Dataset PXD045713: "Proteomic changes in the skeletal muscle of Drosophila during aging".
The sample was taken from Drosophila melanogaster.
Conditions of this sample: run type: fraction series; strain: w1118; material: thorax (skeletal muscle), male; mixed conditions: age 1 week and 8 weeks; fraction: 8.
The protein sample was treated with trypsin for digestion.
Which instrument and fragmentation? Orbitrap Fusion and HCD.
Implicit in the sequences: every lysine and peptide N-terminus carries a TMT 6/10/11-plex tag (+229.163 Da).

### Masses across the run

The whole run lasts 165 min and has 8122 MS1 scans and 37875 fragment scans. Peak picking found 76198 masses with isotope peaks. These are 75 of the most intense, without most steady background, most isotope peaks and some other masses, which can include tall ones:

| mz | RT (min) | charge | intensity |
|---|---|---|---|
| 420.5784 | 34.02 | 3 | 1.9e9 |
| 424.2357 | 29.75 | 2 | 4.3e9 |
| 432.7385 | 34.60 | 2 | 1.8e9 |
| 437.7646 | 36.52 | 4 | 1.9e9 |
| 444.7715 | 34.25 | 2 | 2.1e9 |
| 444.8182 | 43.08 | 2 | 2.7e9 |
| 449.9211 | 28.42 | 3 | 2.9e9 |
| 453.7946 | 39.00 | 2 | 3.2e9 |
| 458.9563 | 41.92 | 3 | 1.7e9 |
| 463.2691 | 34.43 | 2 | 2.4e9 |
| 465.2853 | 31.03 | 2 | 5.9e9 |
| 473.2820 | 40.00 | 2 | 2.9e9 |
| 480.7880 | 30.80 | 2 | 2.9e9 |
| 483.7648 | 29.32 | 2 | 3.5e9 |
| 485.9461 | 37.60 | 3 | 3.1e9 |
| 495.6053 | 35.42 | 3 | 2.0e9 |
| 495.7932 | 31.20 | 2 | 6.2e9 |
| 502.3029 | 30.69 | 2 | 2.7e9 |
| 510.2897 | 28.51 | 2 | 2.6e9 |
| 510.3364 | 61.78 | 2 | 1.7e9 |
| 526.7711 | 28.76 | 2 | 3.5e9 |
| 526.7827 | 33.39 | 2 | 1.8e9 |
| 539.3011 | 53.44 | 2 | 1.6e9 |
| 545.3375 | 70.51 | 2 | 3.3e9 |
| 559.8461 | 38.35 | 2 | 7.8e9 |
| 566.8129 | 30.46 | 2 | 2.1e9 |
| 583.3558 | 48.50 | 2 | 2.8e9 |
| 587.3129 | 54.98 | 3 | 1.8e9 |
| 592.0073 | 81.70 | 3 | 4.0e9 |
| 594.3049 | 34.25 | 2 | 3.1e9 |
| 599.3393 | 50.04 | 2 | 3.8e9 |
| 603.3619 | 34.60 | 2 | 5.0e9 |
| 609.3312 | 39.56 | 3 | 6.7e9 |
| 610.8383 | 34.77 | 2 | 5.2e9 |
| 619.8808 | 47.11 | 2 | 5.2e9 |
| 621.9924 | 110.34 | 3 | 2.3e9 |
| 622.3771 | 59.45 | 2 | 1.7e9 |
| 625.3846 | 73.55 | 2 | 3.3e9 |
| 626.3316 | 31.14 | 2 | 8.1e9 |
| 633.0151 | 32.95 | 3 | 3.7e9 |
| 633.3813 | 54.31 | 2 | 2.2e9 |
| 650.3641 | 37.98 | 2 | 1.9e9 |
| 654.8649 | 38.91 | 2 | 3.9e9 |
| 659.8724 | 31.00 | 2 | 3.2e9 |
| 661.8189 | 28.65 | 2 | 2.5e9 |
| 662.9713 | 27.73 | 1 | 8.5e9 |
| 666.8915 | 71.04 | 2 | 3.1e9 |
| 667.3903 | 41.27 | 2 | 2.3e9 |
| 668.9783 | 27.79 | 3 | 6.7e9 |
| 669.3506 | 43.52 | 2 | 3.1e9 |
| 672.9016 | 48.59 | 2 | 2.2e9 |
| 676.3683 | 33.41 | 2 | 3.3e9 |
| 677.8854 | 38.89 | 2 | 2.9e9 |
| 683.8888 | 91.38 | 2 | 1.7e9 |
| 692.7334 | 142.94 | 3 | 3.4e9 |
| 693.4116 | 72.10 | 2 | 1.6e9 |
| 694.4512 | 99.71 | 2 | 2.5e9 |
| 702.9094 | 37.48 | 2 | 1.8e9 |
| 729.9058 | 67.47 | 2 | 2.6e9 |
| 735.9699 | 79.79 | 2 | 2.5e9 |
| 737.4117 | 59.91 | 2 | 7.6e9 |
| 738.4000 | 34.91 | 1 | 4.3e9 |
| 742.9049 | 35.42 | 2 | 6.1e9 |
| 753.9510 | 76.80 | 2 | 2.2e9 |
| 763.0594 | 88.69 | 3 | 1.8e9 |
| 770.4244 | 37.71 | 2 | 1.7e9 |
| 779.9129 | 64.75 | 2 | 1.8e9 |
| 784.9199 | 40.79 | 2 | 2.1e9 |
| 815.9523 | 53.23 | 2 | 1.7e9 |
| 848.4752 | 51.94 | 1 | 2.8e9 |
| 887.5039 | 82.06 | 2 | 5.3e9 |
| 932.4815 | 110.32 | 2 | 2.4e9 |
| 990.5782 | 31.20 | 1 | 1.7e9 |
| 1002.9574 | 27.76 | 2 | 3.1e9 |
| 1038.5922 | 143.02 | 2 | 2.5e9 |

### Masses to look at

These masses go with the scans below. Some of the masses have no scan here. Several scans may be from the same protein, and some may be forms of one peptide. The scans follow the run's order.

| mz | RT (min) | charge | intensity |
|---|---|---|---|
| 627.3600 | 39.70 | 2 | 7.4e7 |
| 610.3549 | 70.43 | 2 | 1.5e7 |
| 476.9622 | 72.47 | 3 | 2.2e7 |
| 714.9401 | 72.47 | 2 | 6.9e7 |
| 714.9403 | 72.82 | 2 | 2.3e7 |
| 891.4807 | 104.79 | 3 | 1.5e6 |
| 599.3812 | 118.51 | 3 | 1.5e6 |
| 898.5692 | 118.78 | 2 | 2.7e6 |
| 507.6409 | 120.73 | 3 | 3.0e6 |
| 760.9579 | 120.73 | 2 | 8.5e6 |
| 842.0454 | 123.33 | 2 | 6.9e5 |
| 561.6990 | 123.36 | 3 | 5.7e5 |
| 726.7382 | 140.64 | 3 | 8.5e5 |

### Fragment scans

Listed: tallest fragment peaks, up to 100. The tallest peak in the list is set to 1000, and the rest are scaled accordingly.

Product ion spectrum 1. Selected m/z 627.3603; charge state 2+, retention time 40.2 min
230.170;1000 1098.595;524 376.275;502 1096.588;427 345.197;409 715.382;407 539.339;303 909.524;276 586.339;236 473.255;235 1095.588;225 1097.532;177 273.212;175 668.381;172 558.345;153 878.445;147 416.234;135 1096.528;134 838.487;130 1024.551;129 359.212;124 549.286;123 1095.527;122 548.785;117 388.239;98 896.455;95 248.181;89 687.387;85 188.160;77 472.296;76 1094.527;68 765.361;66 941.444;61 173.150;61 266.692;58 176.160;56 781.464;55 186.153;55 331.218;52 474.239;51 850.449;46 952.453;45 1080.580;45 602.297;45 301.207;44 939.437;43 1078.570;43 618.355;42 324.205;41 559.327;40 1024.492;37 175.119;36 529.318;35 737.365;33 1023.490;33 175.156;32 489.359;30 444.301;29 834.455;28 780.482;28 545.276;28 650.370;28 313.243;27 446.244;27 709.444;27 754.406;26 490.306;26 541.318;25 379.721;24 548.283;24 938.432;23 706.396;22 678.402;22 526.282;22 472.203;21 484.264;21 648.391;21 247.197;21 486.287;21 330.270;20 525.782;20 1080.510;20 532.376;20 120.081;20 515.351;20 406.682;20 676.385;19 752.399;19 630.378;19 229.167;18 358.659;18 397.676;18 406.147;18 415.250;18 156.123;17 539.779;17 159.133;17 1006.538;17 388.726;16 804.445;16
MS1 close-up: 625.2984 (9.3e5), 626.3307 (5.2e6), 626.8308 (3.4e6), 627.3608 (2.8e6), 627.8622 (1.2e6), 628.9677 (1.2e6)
First choice: DAGLEYK (almost certain, 99%)
Protein: RE40914p (Dmel\CG7071, Q8SXS0)
Peak annotations: {"whole tag": 230.170, "b(1)": 345.197, "y(1)": 376.275, "a(2)": 388.239, "b(2)": 416.234, "b(3)": 473.255, "y(2)": 539.339, "a(4)": 558.345, "b(4)": 586.339, "prec-H2O 2+": 618.355, "y(3)-H2O": 650.370, "y(3)": 668.381, "a(5)": 687.387, "b(5)": 715.382, "y(4)": 781.464, "y(5)": 838.487, "a(6)": 850.449, "b(6)": 878.445, "y(6)": 909.524}

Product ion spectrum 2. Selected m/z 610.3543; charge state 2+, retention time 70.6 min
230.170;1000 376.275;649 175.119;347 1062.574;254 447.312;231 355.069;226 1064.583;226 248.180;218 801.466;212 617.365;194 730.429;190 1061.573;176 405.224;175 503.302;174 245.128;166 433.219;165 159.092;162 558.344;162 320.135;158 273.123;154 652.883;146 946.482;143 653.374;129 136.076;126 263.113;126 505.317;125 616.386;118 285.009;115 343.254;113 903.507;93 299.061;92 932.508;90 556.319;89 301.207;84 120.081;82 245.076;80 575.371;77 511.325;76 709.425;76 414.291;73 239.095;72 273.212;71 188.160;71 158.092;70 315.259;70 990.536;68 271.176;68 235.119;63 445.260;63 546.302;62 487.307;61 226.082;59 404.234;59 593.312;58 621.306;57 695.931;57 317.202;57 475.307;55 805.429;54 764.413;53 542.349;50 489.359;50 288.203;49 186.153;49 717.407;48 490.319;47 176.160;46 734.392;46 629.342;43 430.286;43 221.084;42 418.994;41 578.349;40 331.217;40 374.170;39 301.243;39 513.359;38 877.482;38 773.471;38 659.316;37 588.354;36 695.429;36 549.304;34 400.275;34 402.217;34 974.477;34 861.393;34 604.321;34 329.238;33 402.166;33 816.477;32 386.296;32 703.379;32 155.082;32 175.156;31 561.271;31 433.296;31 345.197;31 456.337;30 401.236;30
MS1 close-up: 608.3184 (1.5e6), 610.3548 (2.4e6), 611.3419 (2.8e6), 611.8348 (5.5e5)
First choice: SSVINAMLR (almost certain, 99%)
Protein: Transmembrane GTPase Marf (Marf, Q7YU24)
Peak annotations: {"y(1)-NH3": 158.092, "y(1)": 175.119, "whole tag": 230.170, "y(2)-NH3": 271.176, "y(2)": 288.203, "b(1)": 317.202, "y(3)-NH3": 402.217, "b(2)": 404.234, "a(3)": 475.307, "b(3)": 503.302, "y(5)": 604.321, "b(4)": 616.386, "y(6)": 717.407, "b(5)": 730.429, "a(6)": 773.471, "b(6)": 801.466, "y(7)": 816.477, "y(8)": 903.507, "b(7)": 932.508}
Likely also present: DFELAIER (2+, m/z 611.34): b(3) 621.306, b(4) 734.392, b(5) 805.429, y(7) 877.482

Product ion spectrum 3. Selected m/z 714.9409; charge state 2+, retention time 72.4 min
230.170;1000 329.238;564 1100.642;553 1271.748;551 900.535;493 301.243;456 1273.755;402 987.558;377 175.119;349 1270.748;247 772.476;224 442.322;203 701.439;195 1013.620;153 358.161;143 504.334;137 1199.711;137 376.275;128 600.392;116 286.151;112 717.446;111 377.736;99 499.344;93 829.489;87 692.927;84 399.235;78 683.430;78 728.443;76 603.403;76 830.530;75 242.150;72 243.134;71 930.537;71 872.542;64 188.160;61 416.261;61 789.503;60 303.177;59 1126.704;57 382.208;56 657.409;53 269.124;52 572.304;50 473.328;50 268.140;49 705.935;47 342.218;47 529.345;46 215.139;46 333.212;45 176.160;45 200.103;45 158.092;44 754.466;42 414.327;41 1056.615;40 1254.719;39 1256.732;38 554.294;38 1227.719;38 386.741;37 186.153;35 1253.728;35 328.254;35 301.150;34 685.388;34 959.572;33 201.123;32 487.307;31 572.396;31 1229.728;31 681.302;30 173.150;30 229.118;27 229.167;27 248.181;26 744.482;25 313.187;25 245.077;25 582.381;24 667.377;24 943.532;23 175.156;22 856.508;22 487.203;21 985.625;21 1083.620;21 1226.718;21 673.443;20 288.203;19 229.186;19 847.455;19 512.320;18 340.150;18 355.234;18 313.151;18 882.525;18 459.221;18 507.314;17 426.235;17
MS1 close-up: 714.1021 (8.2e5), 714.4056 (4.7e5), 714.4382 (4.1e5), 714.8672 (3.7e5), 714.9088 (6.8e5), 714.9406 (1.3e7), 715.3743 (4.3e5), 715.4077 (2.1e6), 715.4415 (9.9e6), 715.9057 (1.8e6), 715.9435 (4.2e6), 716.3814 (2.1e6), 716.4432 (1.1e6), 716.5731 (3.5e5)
First choice: VLGTTAQILQR (almost certain, 99%)
Protein: RE65032p (Q6AWP5)
Peak annotations: {"y(1)-NH3": 158.092, "y(1)": 175.119, "internal-AQ": 200.103, "whole tag": 230.170, "internal-QI": 242.150, "y(2)-NH3": 286.151, "internal-TAQ": 301.150, "a(1)": 301.243, "y(2)": 303.177, "internal-AQI": 313.187, "b(1)": 329.238, "internal-QIL": 355.234, "y(3)-NH3": 399.235, "a(2)": 414.327, "y(3)": 416.261, "b(2)": 442.322, "b(3)": 499.344, "y(4)-NH3": 512.320, "y(4)": 529.345, "a(4)": 572.396, "b(4)-H2O": 582.381, "b(4)": 600.392, "y(5)": 657.409, "a(5)": 673.443, "b(5)-H2O": 683.430, "b(5)": 701.439, "prec-H2O 2+": 705.935, "y(6)": 728.443, "a(6)": 744.482, "b(6)-H2O": 754.466, "b(6)": 772.476, "y(7)": 829.489, "a(7)": 872.542, "b(7)-H2O": 882.525, "b(7)": 900.535, "y(8)": 930.537, "a(8)": 985.625, "y(9)": 987.558, "b(8)": 1013.620, "y(10)-NH3": 1083.620, "y(10)": 1100.642, "b(9)": 1126.704}

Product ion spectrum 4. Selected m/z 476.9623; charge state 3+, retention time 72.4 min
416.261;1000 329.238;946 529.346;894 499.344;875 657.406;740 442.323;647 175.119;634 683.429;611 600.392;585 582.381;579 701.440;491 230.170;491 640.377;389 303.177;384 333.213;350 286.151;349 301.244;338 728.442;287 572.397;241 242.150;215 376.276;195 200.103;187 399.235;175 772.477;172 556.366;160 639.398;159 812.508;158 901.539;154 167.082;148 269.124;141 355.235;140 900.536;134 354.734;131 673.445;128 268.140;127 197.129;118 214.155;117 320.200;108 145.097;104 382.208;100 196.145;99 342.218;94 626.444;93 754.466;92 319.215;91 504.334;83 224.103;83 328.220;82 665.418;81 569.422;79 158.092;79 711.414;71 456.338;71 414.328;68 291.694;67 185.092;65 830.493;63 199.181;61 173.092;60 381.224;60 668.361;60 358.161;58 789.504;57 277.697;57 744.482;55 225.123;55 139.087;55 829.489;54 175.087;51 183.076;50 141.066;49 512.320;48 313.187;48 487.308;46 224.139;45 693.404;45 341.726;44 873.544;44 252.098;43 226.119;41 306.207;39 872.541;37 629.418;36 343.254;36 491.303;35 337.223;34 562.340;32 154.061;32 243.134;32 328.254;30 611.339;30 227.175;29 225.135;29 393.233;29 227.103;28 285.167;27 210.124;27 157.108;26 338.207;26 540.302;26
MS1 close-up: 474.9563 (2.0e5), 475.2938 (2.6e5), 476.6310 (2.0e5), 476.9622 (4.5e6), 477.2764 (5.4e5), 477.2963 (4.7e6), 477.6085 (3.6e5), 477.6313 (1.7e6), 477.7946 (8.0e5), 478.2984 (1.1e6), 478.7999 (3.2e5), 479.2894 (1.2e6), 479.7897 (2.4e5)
The same neutral mass as scan 3, at another charge and at about the same time. The peaks in common include that scan's b(7), y(1), y(2), y(3), y(4), y(5), y(6) and y(7).
First choice: VLGTTAQILQR (almost certain, 99%)
Protein: RE65032p (Q6AWP5)
Peak annotations: {"internal-TA-CO": 145.097, "y(1)-H2O": 157.108, "y(1)-NH3": 158.092, "internal-TA": 173.092, "y(1)": 175.119, "internal-IL-CO": 199.181, "internal-AQ": 200.103, "internal-QI-CO": 214.155, "internal-IL": 227.175, "whole tag": 230.170, "internal-QI": 242.150, "y(2)-H2O": 285.167, "y(2)-NH3": 286.151, "a(1)": 301.244, "y(2)": 303.177, "internal-AQI": 313.187, "b(1)": 329.238, "internal-QIL": 355.235, "y(3)-NH3": 399.235, "a(2)": 414.328, "y(3)": 416.261, "b(2)": 442.323, "b(3)": 499.344, "y(4)-NH3": 512.320, "y(4)": 529.346, "a(4)": 572.397, "b(4)-H2O": 582.381, "b(4)": 600.392, "y(5)-NH3": 640.377, "y(5)": 657.406, "a(5)": 673.445, "b(5)-H2O": 683.429, "b(5)": 701.440, "y(6)-NH3": 711.414, "y(6)": 728.442, "a(6)": 744.482, "b(6)-H2O": 754.466, "b(6)": 772.477, "y(7)": 829.489, "a(7)": 872.541, "b(7)": 900.536, "b(7) isotope": 901.539}

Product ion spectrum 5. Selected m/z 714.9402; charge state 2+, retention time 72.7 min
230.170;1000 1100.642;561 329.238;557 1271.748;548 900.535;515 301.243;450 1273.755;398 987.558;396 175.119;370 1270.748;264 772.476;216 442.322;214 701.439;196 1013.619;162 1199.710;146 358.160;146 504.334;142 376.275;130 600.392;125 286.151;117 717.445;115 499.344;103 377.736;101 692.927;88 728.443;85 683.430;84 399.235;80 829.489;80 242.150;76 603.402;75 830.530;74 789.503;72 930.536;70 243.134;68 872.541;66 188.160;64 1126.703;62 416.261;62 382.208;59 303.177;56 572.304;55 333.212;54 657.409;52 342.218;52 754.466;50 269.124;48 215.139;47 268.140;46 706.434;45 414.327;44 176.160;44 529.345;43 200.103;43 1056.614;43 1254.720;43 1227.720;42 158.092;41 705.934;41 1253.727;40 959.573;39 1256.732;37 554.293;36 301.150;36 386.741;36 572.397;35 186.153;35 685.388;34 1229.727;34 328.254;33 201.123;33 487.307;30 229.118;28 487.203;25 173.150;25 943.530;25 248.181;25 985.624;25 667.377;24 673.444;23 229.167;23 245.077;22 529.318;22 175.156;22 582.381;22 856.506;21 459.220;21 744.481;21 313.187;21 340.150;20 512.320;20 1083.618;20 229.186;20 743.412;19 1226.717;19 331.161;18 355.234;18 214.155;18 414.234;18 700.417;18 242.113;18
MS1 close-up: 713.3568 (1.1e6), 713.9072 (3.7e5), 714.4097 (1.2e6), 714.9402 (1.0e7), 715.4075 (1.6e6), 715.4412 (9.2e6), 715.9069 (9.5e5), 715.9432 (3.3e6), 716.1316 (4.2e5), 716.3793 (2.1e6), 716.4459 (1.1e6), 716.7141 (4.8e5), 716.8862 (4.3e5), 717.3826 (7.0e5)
The same neutral mass as scan 4, at another charge and at about the same time. Recurring here: that scan's b(7), y(1), y(2), y(3), y(4), y(5), y(6) and y(7).
First choice: VLGTTAQILQR (almost certain, 99%)
Protein: RE65032p (Q6AWP5)
Peak annotations: {"y(1)-NH3": 158.092, "y(1)": 175.119, "internal-AQ": 200.103, "internal-QI-CO": 214.155, "whole tag": 230.170, "internal-QI": 242.150, "y(2)-NH3": 286.151, "internal-TAQ": 301.150, "a(1)": 301.243, "y(2)": 303.177, "internal-AQI": 313.187, "b(1)": 329.238, "internal-GTTA": 331.161, "internal-QIL": 355.234, "y(3)-NH3": 399.235, "internal-TAQI": 414.234, "a(2)": 414.327, "y(3)": 416.261, "b(2)": 442.322, "b(3)": 499.344, "y(4)-NH3": 512.320, "y(4)": 529.345, "a(4)": 572.397, "b(4)-H2O": 582.381, "b(4)": 600.392, "y(5)": 657.409, "a(5)": 673.444, "b(5)-H2O": 683.430, "b(5)": 701.439, "prec-H2O 2+": 705.934, "prec-NH3 2+": 706.434, "y(6)": 728.443, "a(6)": 744.481, "b(6)-H2O": 754.466, "b(6)": 772.476, "y(7)": 829.489, "a(7)": 872.541, "b(7)": 900.535, "y(8)": 930.536, "a(8)": 985.624, "y(9)": 987.558, "b(8)": 1013.619, "y(10)-NH3": 1083.618, "y(10)": 1100.642, "b(9)": 1126.703}

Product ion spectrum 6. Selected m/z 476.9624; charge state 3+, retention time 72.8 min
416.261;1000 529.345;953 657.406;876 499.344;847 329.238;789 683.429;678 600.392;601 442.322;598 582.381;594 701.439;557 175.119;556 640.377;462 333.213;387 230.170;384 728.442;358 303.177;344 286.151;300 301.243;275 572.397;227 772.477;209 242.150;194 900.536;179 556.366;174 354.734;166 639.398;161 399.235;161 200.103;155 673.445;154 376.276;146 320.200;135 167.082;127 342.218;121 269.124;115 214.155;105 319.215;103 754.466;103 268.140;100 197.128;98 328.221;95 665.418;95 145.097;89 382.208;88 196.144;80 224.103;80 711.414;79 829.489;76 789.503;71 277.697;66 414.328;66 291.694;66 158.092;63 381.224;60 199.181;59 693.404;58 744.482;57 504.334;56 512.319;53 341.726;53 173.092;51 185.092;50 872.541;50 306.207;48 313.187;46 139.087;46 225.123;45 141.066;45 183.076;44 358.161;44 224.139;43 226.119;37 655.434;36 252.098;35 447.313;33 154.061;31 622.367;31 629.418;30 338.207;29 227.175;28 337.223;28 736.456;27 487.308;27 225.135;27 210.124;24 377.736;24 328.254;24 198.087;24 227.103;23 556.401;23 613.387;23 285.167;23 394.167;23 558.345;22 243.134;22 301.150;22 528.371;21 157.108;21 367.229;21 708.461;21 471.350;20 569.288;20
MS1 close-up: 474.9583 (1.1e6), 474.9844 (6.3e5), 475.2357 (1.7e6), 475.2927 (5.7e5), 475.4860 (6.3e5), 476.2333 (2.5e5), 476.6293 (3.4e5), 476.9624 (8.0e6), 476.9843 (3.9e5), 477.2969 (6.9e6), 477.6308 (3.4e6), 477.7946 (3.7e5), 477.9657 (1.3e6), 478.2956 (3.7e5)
Same precursor as scan 4 and at about the same time. The peaks in common include that scan's b(7), y(1), y(2), y(3), y(4), y(5), y(6) and y(7).
First choice: VLGTTAQILQR (almost certain, 99%)
Protein: RE65032p (Q6AWP5)
Peak annotations: {"internal-TA-CO": 145.097, "y(1)-H2O": 157.108, "y(1)-NH3": 158.092, "internal-TA": 173.092, "y(1)": 175.119, "internal-IL-CO": 199.181, "internal-AQ": 200.103, "internal-QI-CO": 214.155, "internal-IL": 227.175, "whole tag": 230.170, "internal-QI": 242.150, "y(2)-H2O": 285.167, "y(2)-NH3": 286.151, "internal-TAQ": 301.150, "a(1)": 301.243, "y(2)": 303.177, "internal-AQI": 313.187, "b(1)": 329.238, "y(3)-NH3": 399.235, "a(2)": 414.328, "y(3)": 416.261, "b(2)": 442.322, "a(3)": 471.350, "b(3)": 499.344, "y(4)-NH3": 512.319, "y(4)": 529.345, "a(4)": 572.397, "b(4)-H2O": 582.381, "b(4)": 600.392, "y(5)-NH3": 640.377, "y(5)": 657.406, "a(5)": 673.445, "b(5)-H2O": 683.429, "b(5)": 701.439, "y(6)-NH3": 711.414, "y(6)": 728.442, "a(6)": 744.482, "b(6)-H2O": 754.466, "b(6)": 772.477, "y(7)": 829.489, "a(7)": 872.541, "b(7)": 900.536}

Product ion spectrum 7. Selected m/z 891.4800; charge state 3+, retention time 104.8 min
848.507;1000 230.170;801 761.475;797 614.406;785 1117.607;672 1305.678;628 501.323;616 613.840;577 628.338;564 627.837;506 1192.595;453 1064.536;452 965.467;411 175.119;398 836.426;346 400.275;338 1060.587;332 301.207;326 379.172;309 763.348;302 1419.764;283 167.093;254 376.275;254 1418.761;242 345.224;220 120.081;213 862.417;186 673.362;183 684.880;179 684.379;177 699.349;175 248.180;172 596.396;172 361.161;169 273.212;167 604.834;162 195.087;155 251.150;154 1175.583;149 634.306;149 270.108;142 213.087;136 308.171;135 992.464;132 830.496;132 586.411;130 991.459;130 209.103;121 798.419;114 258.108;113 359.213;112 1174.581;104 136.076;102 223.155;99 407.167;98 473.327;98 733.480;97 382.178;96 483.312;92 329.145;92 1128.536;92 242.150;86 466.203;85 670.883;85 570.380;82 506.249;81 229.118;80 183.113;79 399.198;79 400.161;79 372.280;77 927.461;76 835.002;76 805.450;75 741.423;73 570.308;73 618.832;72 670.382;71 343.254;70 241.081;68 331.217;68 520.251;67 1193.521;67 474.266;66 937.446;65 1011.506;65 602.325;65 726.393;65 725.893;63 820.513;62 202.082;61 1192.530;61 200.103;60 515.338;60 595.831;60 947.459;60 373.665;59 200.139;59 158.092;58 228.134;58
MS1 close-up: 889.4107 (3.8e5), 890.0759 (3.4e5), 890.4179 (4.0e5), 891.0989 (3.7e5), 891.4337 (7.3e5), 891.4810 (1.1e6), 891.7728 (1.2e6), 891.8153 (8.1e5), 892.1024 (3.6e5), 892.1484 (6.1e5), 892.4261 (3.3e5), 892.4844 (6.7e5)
First choice: AVTIFSPDGHLLQVEYAQEAVR (almost certain, 99%)
Protein: Proteasome subunit alpha type-7-1 (Prosalpha4, P22769)
Peak annotations: {"imm F": 120.081, "imm Y": 136.076, "y(1)-NH3": 158.092, "internal-GH-CO": 167.093, "y(1)": 175.119, "internal-GH": 195.087, "internal-AQ": 200.103, "internal-QV-CO": 200.139, "internal-PD": 213.087, "internal-HL-CO": 223.155, "internal-QV": 228.134, "internal-VE": 229.118, "whole tag": 230.170, "internal-LQ": 242.150, "internal-HL": 251.150, "internal-QE": 258.108, "internal-PDG": 270.108, "a(1)": 273.212, "b(1)": 301.207, "internal-GHL": 308.171, "internal-AQE": 329.145, "y(3)": 345.224, "a(2)": 372.280, "b(2)": 400.275, "internal-PDGH": 407.167, "a(3)": 473.327, "y(4)": 474.266, "b(3)-H2O": 483.312, "b(3)": 501.323, "internal-PDGHL": 520.251, "a(4)": 586.411, "b(4)-H2O": 596.396, "y(5)": 602.325, "b(4)": 614.406, "b(10)-H2O 2+": 618.832, "b(10) 2+": 627.837, "b(10) 2+ isotope": 628.338, "y(6)": 673.362, "b(11) 2+": 684.379, "b(11) 2+ isotope": 684.880, "a(5)": 733.480, "b(5)": 761.475, "y(14)-NH3 2+": 798.419, "a(6)": 820.513, "b(6)-H2O": 830.496, "y(7)": 836.426, "b(6)": 848.507, "y(8)-H2O": 947.459, "y(8)": 965.467, "b(8)": 1060.587, "y(9)": 1064.536, "b(9)": 1117.607, "y(10)-H2O": 1174.581, "y(10)-H2O isotope": 1175.583, "y(10)": 1192.595, "y(11)": 1305.678, "y(12)": 1418.761, "y(12) isotope": 1419.764}

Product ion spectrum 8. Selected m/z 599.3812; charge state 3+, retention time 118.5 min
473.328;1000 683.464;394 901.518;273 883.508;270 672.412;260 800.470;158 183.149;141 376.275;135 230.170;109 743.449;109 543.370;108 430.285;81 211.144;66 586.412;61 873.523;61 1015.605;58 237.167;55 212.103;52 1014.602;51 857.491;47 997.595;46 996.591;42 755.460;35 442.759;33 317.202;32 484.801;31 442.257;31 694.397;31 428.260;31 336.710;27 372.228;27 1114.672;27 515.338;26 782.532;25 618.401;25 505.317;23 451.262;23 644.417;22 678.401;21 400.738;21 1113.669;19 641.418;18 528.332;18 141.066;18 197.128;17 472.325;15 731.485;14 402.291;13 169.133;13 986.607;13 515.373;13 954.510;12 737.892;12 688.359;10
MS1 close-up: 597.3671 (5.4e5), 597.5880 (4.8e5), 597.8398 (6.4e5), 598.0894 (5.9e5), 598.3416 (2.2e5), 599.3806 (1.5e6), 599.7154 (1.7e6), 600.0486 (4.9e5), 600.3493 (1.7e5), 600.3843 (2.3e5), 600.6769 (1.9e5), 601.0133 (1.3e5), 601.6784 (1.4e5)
First choice: SLLEAGTIVPLPK (almost certain, 99%)
Protein: Phosphoenolpyruvate carboxykinase [GTP] (Pepck1, P20007)
Peak annotations: {"internal-VP-CO": 169.133, "internal-PL-CO": 183.149, "internal-VP": 197.128, "internal-PL": 211.144, "whole tag": 230.170, "y(2) 2+": 237.167, "b(1)": 317.202, "y(1)": 376.275, "a(2)": 402.291, "b(2)": 430.285, "y(2)": 473.328, "a(3)": 515.373, "b(3)": 543.370, "y(3)": 586.412, "a(4)": 644.417, "b(4)": 672.412, "y(4)": 683.464, "b(5)": 743.449, "y(5)": 782.532, "b(6)": 800.470, "a(7)": 873.523, "b(7)-H2O": 883.508, "b(7)": 901.518, "a(8)": 986.607, "b(8)-H2O": 996.591, "b(8)-H2O isotope": 997.595, "b(8)": 1014.602, "b(8) isotope": 1015.605, "b(9)": 1113.669, "b(9) isotope": 1114.672}

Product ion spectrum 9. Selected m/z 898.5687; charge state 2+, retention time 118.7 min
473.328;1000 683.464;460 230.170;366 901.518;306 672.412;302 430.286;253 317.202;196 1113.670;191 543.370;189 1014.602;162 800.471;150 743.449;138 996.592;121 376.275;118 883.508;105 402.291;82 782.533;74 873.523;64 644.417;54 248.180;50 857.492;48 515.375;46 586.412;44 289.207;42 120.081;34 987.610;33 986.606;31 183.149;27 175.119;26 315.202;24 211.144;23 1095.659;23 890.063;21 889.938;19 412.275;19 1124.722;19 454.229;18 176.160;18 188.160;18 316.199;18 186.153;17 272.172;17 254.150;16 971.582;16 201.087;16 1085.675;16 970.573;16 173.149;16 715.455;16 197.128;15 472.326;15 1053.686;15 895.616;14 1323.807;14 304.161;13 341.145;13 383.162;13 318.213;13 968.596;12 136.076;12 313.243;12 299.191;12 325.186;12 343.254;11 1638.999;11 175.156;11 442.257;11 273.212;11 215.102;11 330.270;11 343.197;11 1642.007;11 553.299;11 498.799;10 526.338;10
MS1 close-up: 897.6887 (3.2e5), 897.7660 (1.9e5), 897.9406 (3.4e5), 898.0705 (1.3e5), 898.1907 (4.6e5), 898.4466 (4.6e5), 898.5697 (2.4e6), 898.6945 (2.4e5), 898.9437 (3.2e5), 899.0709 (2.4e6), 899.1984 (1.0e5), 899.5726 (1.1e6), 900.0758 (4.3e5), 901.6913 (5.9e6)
Same neutral mass as scan 8, in a different charge state and at about the same time. Recurring here: that scan's b(7), b(8), b(9), y(1), y(2), y(3), y(4) and y(5).
First choice: SLLEAGTIVPLPK (almost certain, 99%)
Protein: Phosphoenolpyruvate carboxykinase [GTP] (Pepck1, P20007)
Peak annotations: {"internal-PL-CO": 183.149, "internal-VP": 197.128, "internal-EA": 201.087, "internal-PL": 211.144, "whole tag": 230.170, "a(1)": 289.207, "b(1)": 317.202, "internal-AGTI": 343.197, "y(1)": 376.275, "a(2)": 402.291, "b(2)-H2O": 412.275, "b(2)": 430.286, "y(2)": 473.328, "a(3)": 515.375, "b(3)": 543.370, "y(3)": 586.412, "a(4)": 644.417, "b(4)": 672.412, "y(4)": 683.464, "a(5)": 715.455, "b(5)": 743.449, "y(5)": 782.533, "b(6)": 800.471, "a(7)": 873.523, "b(7)-H2O": 883.508, "y(6)": 895.616, "b(7)": 901.518, "a(8)": 986.606, "a(8) isotope": 987.610, "b(8)-H2O": 996.592, "b(8)": 1014.602, "y(8)": 1053.686, "a(9)": 1085.675, "b(9)-H2O": 1095.659, "b(9)": 1113.670, "y(9)": 1124.722, "b(11)": 1323.807}

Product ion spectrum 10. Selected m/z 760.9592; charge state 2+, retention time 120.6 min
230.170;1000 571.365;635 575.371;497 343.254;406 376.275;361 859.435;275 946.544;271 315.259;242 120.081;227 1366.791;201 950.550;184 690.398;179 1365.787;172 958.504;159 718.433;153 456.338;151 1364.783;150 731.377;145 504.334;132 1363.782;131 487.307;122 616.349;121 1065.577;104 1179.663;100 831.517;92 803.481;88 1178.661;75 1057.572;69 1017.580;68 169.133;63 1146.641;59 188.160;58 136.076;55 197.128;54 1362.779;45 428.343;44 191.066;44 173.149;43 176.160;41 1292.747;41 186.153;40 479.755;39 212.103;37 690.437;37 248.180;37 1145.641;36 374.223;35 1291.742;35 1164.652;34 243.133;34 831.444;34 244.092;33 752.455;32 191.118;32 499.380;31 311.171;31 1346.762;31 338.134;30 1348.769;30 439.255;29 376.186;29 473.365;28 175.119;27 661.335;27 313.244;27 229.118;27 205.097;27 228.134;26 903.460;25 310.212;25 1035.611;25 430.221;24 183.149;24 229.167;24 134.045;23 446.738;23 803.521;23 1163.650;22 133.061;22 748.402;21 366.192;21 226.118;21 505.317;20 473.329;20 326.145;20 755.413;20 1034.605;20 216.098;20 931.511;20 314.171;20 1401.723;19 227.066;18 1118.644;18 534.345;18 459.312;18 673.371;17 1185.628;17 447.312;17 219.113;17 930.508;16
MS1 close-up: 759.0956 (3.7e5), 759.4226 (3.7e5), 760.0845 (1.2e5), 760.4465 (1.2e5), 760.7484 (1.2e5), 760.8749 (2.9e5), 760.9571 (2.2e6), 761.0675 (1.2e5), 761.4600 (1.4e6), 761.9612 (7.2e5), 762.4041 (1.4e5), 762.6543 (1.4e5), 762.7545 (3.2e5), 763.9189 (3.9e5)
First choice: LLDFLDAQK (almost certain, 99%)
Protein: RE40914p (Dmel\CG7071, Q8SXS0)
Peak annotations: {"imm F": 120.081, "internal-LD": 229.118, "whole tag": 230.170, "a(1)": 315.259, "b(1)": 343.254, "internal-LDF": 376.186, "y(1)": 376.275, "a(2)": 428.343, "b(2)": 456.338, "y(2)-NH3": 487.307, "y(2)": 504.334, "b(3)": 571.365, "y(3)": 575.371, "y(4)-NH3": 673.371, "y(4)": 690.398, "a(4)": 690.437, "b(4)": 718.433, "y(5)": 803.481, "a(5)": 803.521, "b(5)": 831.517, "b(6)": 946.544, "y(6)": 950.550, "b(7)": 1017.580, "y(7)": 1065.577, "b(8)": 1145.641, "y(8)": 1178.661, "y(8) isotope": 1179.663}

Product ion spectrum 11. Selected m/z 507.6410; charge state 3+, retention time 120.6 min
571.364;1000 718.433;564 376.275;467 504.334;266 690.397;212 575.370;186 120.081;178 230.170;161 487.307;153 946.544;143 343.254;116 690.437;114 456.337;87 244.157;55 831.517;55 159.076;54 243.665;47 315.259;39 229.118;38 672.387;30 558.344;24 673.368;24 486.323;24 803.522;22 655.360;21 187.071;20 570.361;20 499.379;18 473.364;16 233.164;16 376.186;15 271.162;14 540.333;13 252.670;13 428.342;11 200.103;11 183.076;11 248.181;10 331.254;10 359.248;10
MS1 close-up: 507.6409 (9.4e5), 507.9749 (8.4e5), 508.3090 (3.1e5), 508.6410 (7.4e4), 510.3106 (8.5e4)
The same neutral mass as scan 10, at another charge and at about the same time. Shared peaks include that scan's b(3), b(4), b(5), b(6), y(1), y(2), y(3) and y(4).
First choice: LLDFLDAQK (almost certain, 99%)
Protein: RE40914p (Dmel\CG7071, Q8SXS0)
Peak annotations: {"imm F": 120.081, "internal-DA-CO": 159.076, "internal-DA": 187.071, "internal-AQ": 200.103, "internal-LD": 229.118, "whole tag": 230.170, "y(2)-NH3 2+": 244.157, "y(2) 2+": 252.670, "a(1)": 315.259, "b(1)": 343.254, "y(1)-NH3": 359.248, "internal-LDF": 376.186, "y(1)": 376.275, "a(2)": 428.342, "b(2)": 456.337, "y(2)-H2O": 486.323, "y(2)-NH3": 487.307, "y(2)": 504.334, "y(3)-NH3": 558.344, "b(3)": 571.364, "y(3)": 575.370, "y(4)-H2O": 672.387, "y(4)-NH3": 673.368, "y(4)": 690.397, "a(4)": 690.437, "b(4)": 718.433, "a(5)": 803.522, "b(5)": 831.517, "b(6)": 946.544}

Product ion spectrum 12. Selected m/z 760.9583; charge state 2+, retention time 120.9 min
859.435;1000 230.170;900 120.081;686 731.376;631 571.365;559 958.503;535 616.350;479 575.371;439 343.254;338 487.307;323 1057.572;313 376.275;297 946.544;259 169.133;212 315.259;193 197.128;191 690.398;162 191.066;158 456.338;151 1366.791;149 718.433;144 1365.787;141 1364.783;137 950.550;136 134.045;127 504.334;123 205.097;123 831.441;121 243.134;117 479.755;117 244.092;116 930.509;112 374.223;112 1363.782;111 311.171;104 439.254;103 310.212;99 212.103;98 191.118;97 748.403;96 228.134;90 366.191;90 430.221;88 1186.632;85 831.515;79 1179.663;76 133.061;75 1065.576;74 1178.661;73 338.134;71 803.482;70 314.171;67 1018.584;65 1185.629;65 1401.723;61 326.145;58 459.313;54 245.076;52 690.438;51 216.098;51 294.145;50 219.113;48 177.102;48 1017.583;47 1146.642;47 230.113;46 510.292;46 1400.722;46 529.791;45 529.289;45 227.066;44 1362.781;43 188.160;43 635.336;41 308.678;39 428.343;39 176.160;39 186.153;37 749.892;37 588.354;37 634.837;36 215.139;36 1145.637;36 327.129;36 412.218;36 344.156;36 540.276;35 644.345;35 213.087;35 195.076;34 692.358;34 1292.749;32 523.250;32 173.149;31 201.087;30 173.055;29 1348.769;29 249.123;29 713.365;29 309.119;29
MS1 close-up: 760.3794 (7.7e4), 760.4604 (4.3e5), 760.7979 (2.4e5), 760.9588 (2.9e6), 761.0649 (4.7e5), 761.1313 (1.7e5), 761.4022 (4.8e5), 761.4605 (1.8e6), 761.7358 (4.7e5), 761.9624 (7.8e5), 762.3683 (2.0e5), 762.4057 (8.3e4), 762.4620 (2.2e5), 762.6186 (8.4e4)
The same neutral mass as scan 11, in a different charge state and at about the same time. The peaks in common include scan 11's b(3), b(4), b(5), b(6), y(1), y(2), y(3) and y(4).
First choice: LLDFLDAQK (almost certain, 99%)
Protein: RE40914p (Dmel\CG7071, Q8SXS0)
Peak annotations: {"imm F": 120.081, "whole tag": 230.170, "a(1)": 315.259, "b(1)": 343.254, "y(1)": 376.275, "a(2)": 428.343, "b(2)": 456.338, "y(2)-NH3": 487.307, "y(2)": 504.334, "b(3)": 571.365, "y(3)": 575.371, "y(4)": 690.398, "a(4)": 690.438, "b(4)": 718.433, "y(5)": 803.482, "b(5)": 831.515, "b(6)": 946.544, "y(6)": 950.550, "b(7)": 1017.583, "y(7)": 1065.576, "b(8)": 1145.637, "b(8) isotope": 1146.642, "y(8)": 1178.661, "y(8) isotope": 1179.663}

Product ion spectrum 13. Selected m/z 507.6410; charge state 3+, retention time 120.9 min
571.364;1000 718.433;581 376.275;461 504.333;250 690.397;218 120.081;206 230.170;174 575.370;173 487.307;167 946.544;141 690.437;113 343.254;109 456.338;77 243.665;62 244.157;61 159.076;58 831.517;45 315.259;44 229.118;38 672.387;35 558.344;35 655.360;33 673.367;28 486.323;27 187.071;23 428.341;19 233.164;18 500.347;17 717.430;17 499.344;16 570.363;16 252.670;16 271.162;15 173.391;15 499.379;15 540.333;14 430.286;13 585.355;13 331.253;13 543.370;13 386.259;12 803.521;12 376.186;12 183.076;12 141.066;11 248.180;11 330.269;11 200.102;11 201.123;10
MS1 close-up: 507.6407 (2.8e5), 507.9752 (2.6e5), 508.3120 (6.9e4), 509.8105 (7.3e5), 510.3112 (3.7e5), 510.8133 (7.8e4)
Same precursor as scan 11 and at about the same time. Recurring here: that scan's b(4), b(5), b(6), y(1), y(2), y(2) 2+, y(3) and y(4).
First choice: LLDFLDAQK (almost certain, 99%)
Protein: RE40914p (Dmel\CG7071, Q8SXS0)
Peak annotations: {"imm F": 120.081, "internal-DA-CO": 159.076, "internal-DA": 187.071, "internal-AQ": 200.102, "internal-LD-CO": 201.123, "internal-LD": 229.118, "whole tag": 230.170, "y(2)-NH3 2+": 244.157, "y(2) 2+": 252.670, "a(1)": 315.259, "b(1)": 343.254, "internal-LDF": 376.186, "y(1)": 376.275, "a(2)": 428.341, "b(2)": 456.338, "y(2)-H2O": 486.323, "y(2)-NH3": 487.307, "y(2)": 504.333, "a(3)": 543.370, "y(3)-NH3": 558.344, "b(3)": 571.364, "y(3)": 575.370, "y(4)-H2O": 672.387, "y(4)-NH3": 673.367, "y(4)": 690.397, "a(4)": 690.437, "b(4)": 718.433, "a(5)": 803.521, "b(5)": 831.517, "b(6)": 946.544}

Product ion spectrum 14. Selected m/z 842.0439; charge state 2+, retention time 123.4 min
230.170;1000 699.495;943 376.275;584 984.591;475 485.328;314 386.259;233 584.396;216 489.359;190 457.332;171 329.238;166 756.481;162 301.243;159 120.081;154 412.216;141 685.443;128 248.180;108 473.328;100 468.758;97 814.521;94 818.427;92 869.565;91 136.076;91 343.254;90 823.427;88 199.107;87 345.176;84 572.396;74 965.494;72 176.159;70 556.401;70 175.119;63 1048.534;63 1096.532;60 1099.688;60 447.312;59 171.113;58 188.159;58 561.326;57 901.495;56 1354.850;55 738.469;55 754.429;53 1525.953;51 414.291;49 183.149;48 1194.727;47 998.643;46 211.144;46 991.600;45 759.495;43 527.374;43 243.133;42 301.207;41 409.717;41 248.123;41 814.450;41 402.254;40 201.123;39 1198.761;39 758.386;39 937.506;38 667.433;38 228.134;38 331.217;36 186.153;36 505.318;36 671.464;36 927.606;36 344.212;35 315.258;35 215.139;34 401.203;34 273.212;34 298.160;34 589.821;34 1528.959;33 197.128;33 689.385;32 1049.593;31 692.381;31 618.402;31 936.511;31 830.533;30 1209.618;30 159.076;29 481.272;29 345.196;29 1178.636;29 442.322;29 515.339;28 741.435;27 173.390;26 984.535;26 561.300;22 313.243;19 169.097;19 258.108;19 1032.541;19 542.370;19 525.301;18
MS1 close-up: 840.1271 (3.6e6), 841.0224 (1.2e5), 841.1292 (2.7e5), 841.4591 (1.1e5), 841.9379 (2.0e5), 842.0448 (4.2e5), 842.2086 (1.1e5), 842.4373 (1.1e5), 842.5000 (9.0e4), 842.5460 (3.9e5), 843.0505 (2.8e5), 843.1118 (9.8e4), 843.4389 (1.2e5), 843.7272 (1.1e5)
First choice: VGVVTALDPLIK (almost certain, 99%)
Protein: LD43023p (Dmel\CG8321, Q7K0Q0)
Peak annotations: {"internal-PL-CO": 183.149, "internal-VT": 201.123, "internal-PL": 211.144, "whole tag": 230.170, "a(1)": 301.243, "b(1)": 329.238, "y(1)": 376.275, "b(2)": 386.259, "internal-TALD": 401.203, "a(3)": 457.332, "b(3)": 485.328, "y(2)": 489.359, "a(4)": 556.401, "b(4)": 584.396, "b(5)-H2O": 667.433, "b(5)": 685.443, "y(4)": 699.495, "b(6)-H2O": 738.469, "b(6)": 756.481, "y(5)": 814.521, "b(7)": 869.565, "y(6)": 927.606, "b(8)": 984.591, "y(7)": 998.643, "y(8)": 1099.688, "b(10)": 1194.727, "y(9)": 1198.761, "y(11)": 1354.850}

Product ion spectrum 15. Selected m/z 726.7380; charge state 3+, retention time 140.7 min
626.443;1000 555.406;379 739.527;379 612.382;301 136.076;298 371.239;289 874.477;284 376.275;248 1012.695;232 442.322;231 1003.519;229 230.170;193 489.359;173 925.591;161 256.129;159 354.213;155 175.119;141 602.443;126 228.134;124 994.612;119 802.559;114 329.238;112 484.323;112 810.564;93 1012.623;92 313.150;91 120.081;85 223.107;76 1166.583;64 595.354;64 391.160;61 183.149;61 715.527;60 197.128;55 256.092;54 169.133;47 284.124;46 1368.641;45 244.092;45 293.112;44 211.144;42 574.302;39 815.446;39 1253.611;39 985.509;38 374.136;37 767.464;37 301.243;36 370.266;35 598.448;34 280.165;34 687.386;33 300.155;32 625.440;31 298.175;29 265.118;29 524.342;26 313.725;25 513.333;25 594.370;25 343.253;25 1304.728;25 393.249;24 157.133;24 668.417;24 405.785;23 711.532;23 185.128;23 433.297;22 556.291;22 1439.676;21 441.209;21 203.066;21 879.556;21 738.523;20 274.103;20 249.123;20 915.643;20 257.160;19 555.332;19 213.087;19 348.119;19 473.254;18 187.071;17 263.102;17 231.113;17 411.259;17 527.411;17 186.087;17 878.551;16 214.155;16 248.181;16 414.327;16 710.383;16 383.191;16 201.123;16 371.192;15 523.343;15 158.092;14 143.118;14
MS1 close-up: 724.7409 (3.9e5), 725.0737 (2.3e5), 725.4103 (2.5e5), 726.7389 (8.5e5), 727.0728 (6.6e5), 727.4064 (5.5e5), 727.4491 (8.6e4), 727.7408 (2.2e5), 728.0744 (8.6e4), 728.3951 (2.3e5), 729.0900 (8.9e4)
First choice: VLLAIADSYEFDQLPVR (almost certain, 99%)
Protein: Obelus (obe, Q9VF56)
Peak annotations: {"imm F": 120.081, "imm Y": 136.076, "internal-LA-CO": 157.133, "y(1)-NH3": 158.092, "internal-PV-CO": 169.133, "y(1)": 175.119, "internal-LP-CO": 183.149, "internal-LA": 185.128, "internal-AD": 187.071, "internal-PV": 197.128, "internal-DS": 203.066, "internal-LP": 211.144, "whole tag": 230.170, "internal-DQ": 244.092, "internal-ADS-H2O": 256.092, "y(2)-NH3": 257.160, "internal-FD": 263.102, "internal-YE-CO": 265.118, "internal-ADS": 274.103, "internal-YE": 293.112, "internal-IAD": 300.155, "a(1)": 301.243, "b(1)": 329.238, "y(3)-NH3": 354.213, "internal-AIAD": 371.192, "y(3)": 371.239, "internal-FDQ": 391.160, "a(2)": 414.327, "b(2)": 442.322, "y(4)": 484.323, "a(3)": 527.411, "b(3)": 555.406, "y(5)-NH3": 595.354, "a(4)": 598.448, "y(5)": 612.382, "b(4)": 626.443, "y(6)-NH3": 710.383, "a(5)": 711.532, "b(5)": 739.527, "b(6)": 810.564, "y(7)": 874.477, "b(7)": 925.591, "y(8)-H2O": 985.509, "b(8)-H2O": 994.612, "y(8)": 1003.519, "b(8)": 1012.623, "y(9)": 1166.583, "y(10)": 1253.611, "b(10)": 1304.728, "y(11)": 1368.641, "y(12)": 1439.676}

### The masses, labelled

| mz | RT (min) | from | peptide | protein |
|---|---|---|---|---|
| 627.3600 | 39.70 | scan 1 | DAGLEYK | RE40914p (Q8SXS0) |
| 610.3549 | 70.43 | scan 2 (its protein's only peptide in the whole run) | SSVINAMLR | Marf (rests on one peptide) |
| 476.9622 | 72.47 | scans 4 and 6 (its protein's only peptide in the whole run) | VLGTTAQILQR | RE65032p (Q6AWP5) (rests on one peptide) |
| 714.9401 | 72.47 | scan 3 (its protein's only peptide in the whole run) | VLGTTAQILQR | RE65032p (Q6AWP5) (rests on one peptide) |
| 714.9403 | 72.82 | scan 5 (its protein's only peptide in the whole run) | VLGTTAQILQR | RE65032p (Q6AWP5) (rests on one peptide) |
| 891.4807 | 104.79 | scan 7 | AVTIFSPDGHLLQVEYAQEAVR | Prosalpha4 |
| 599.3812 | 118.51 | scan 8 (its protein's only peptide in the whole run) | SLLEAGTIVPLPK | Pepck1 (rests on one peptide) |
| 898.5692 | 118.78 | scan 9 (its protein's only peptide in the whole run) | SLLEAGTIVPLPK | Pepck1 (rests on one peptide) |
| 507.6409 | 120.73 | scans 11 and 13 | LLDFLDAQK | RE40914p (Q8SXS0) |
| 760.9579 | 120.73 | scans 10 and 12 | LLDFLDAQK | RE40914p (Q8SXS0) |
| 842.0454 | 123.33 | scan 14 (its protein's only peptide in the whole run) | VGVVTALDPLIK | LD43023p (Q7K0Q0) (rests on one peptide) |
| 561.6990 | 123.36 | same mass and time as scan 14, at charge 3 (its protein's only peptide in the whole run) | VGVVTALDPLIK | LD43023p (Q7K0Q0) (rests on one peptide) |
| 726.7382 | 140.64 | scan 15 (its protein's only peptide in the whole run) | VLLAIADSYEFDQLPVR | obe (rests on one peptide) |

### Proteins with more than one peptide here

- Scans 1, 10, 11, 12 and 13: 2 peptides of RE40914p (Dmel\CG7071, Q8SXS0). These scans cover residues 19-27 and 57-63 of its 302 residues.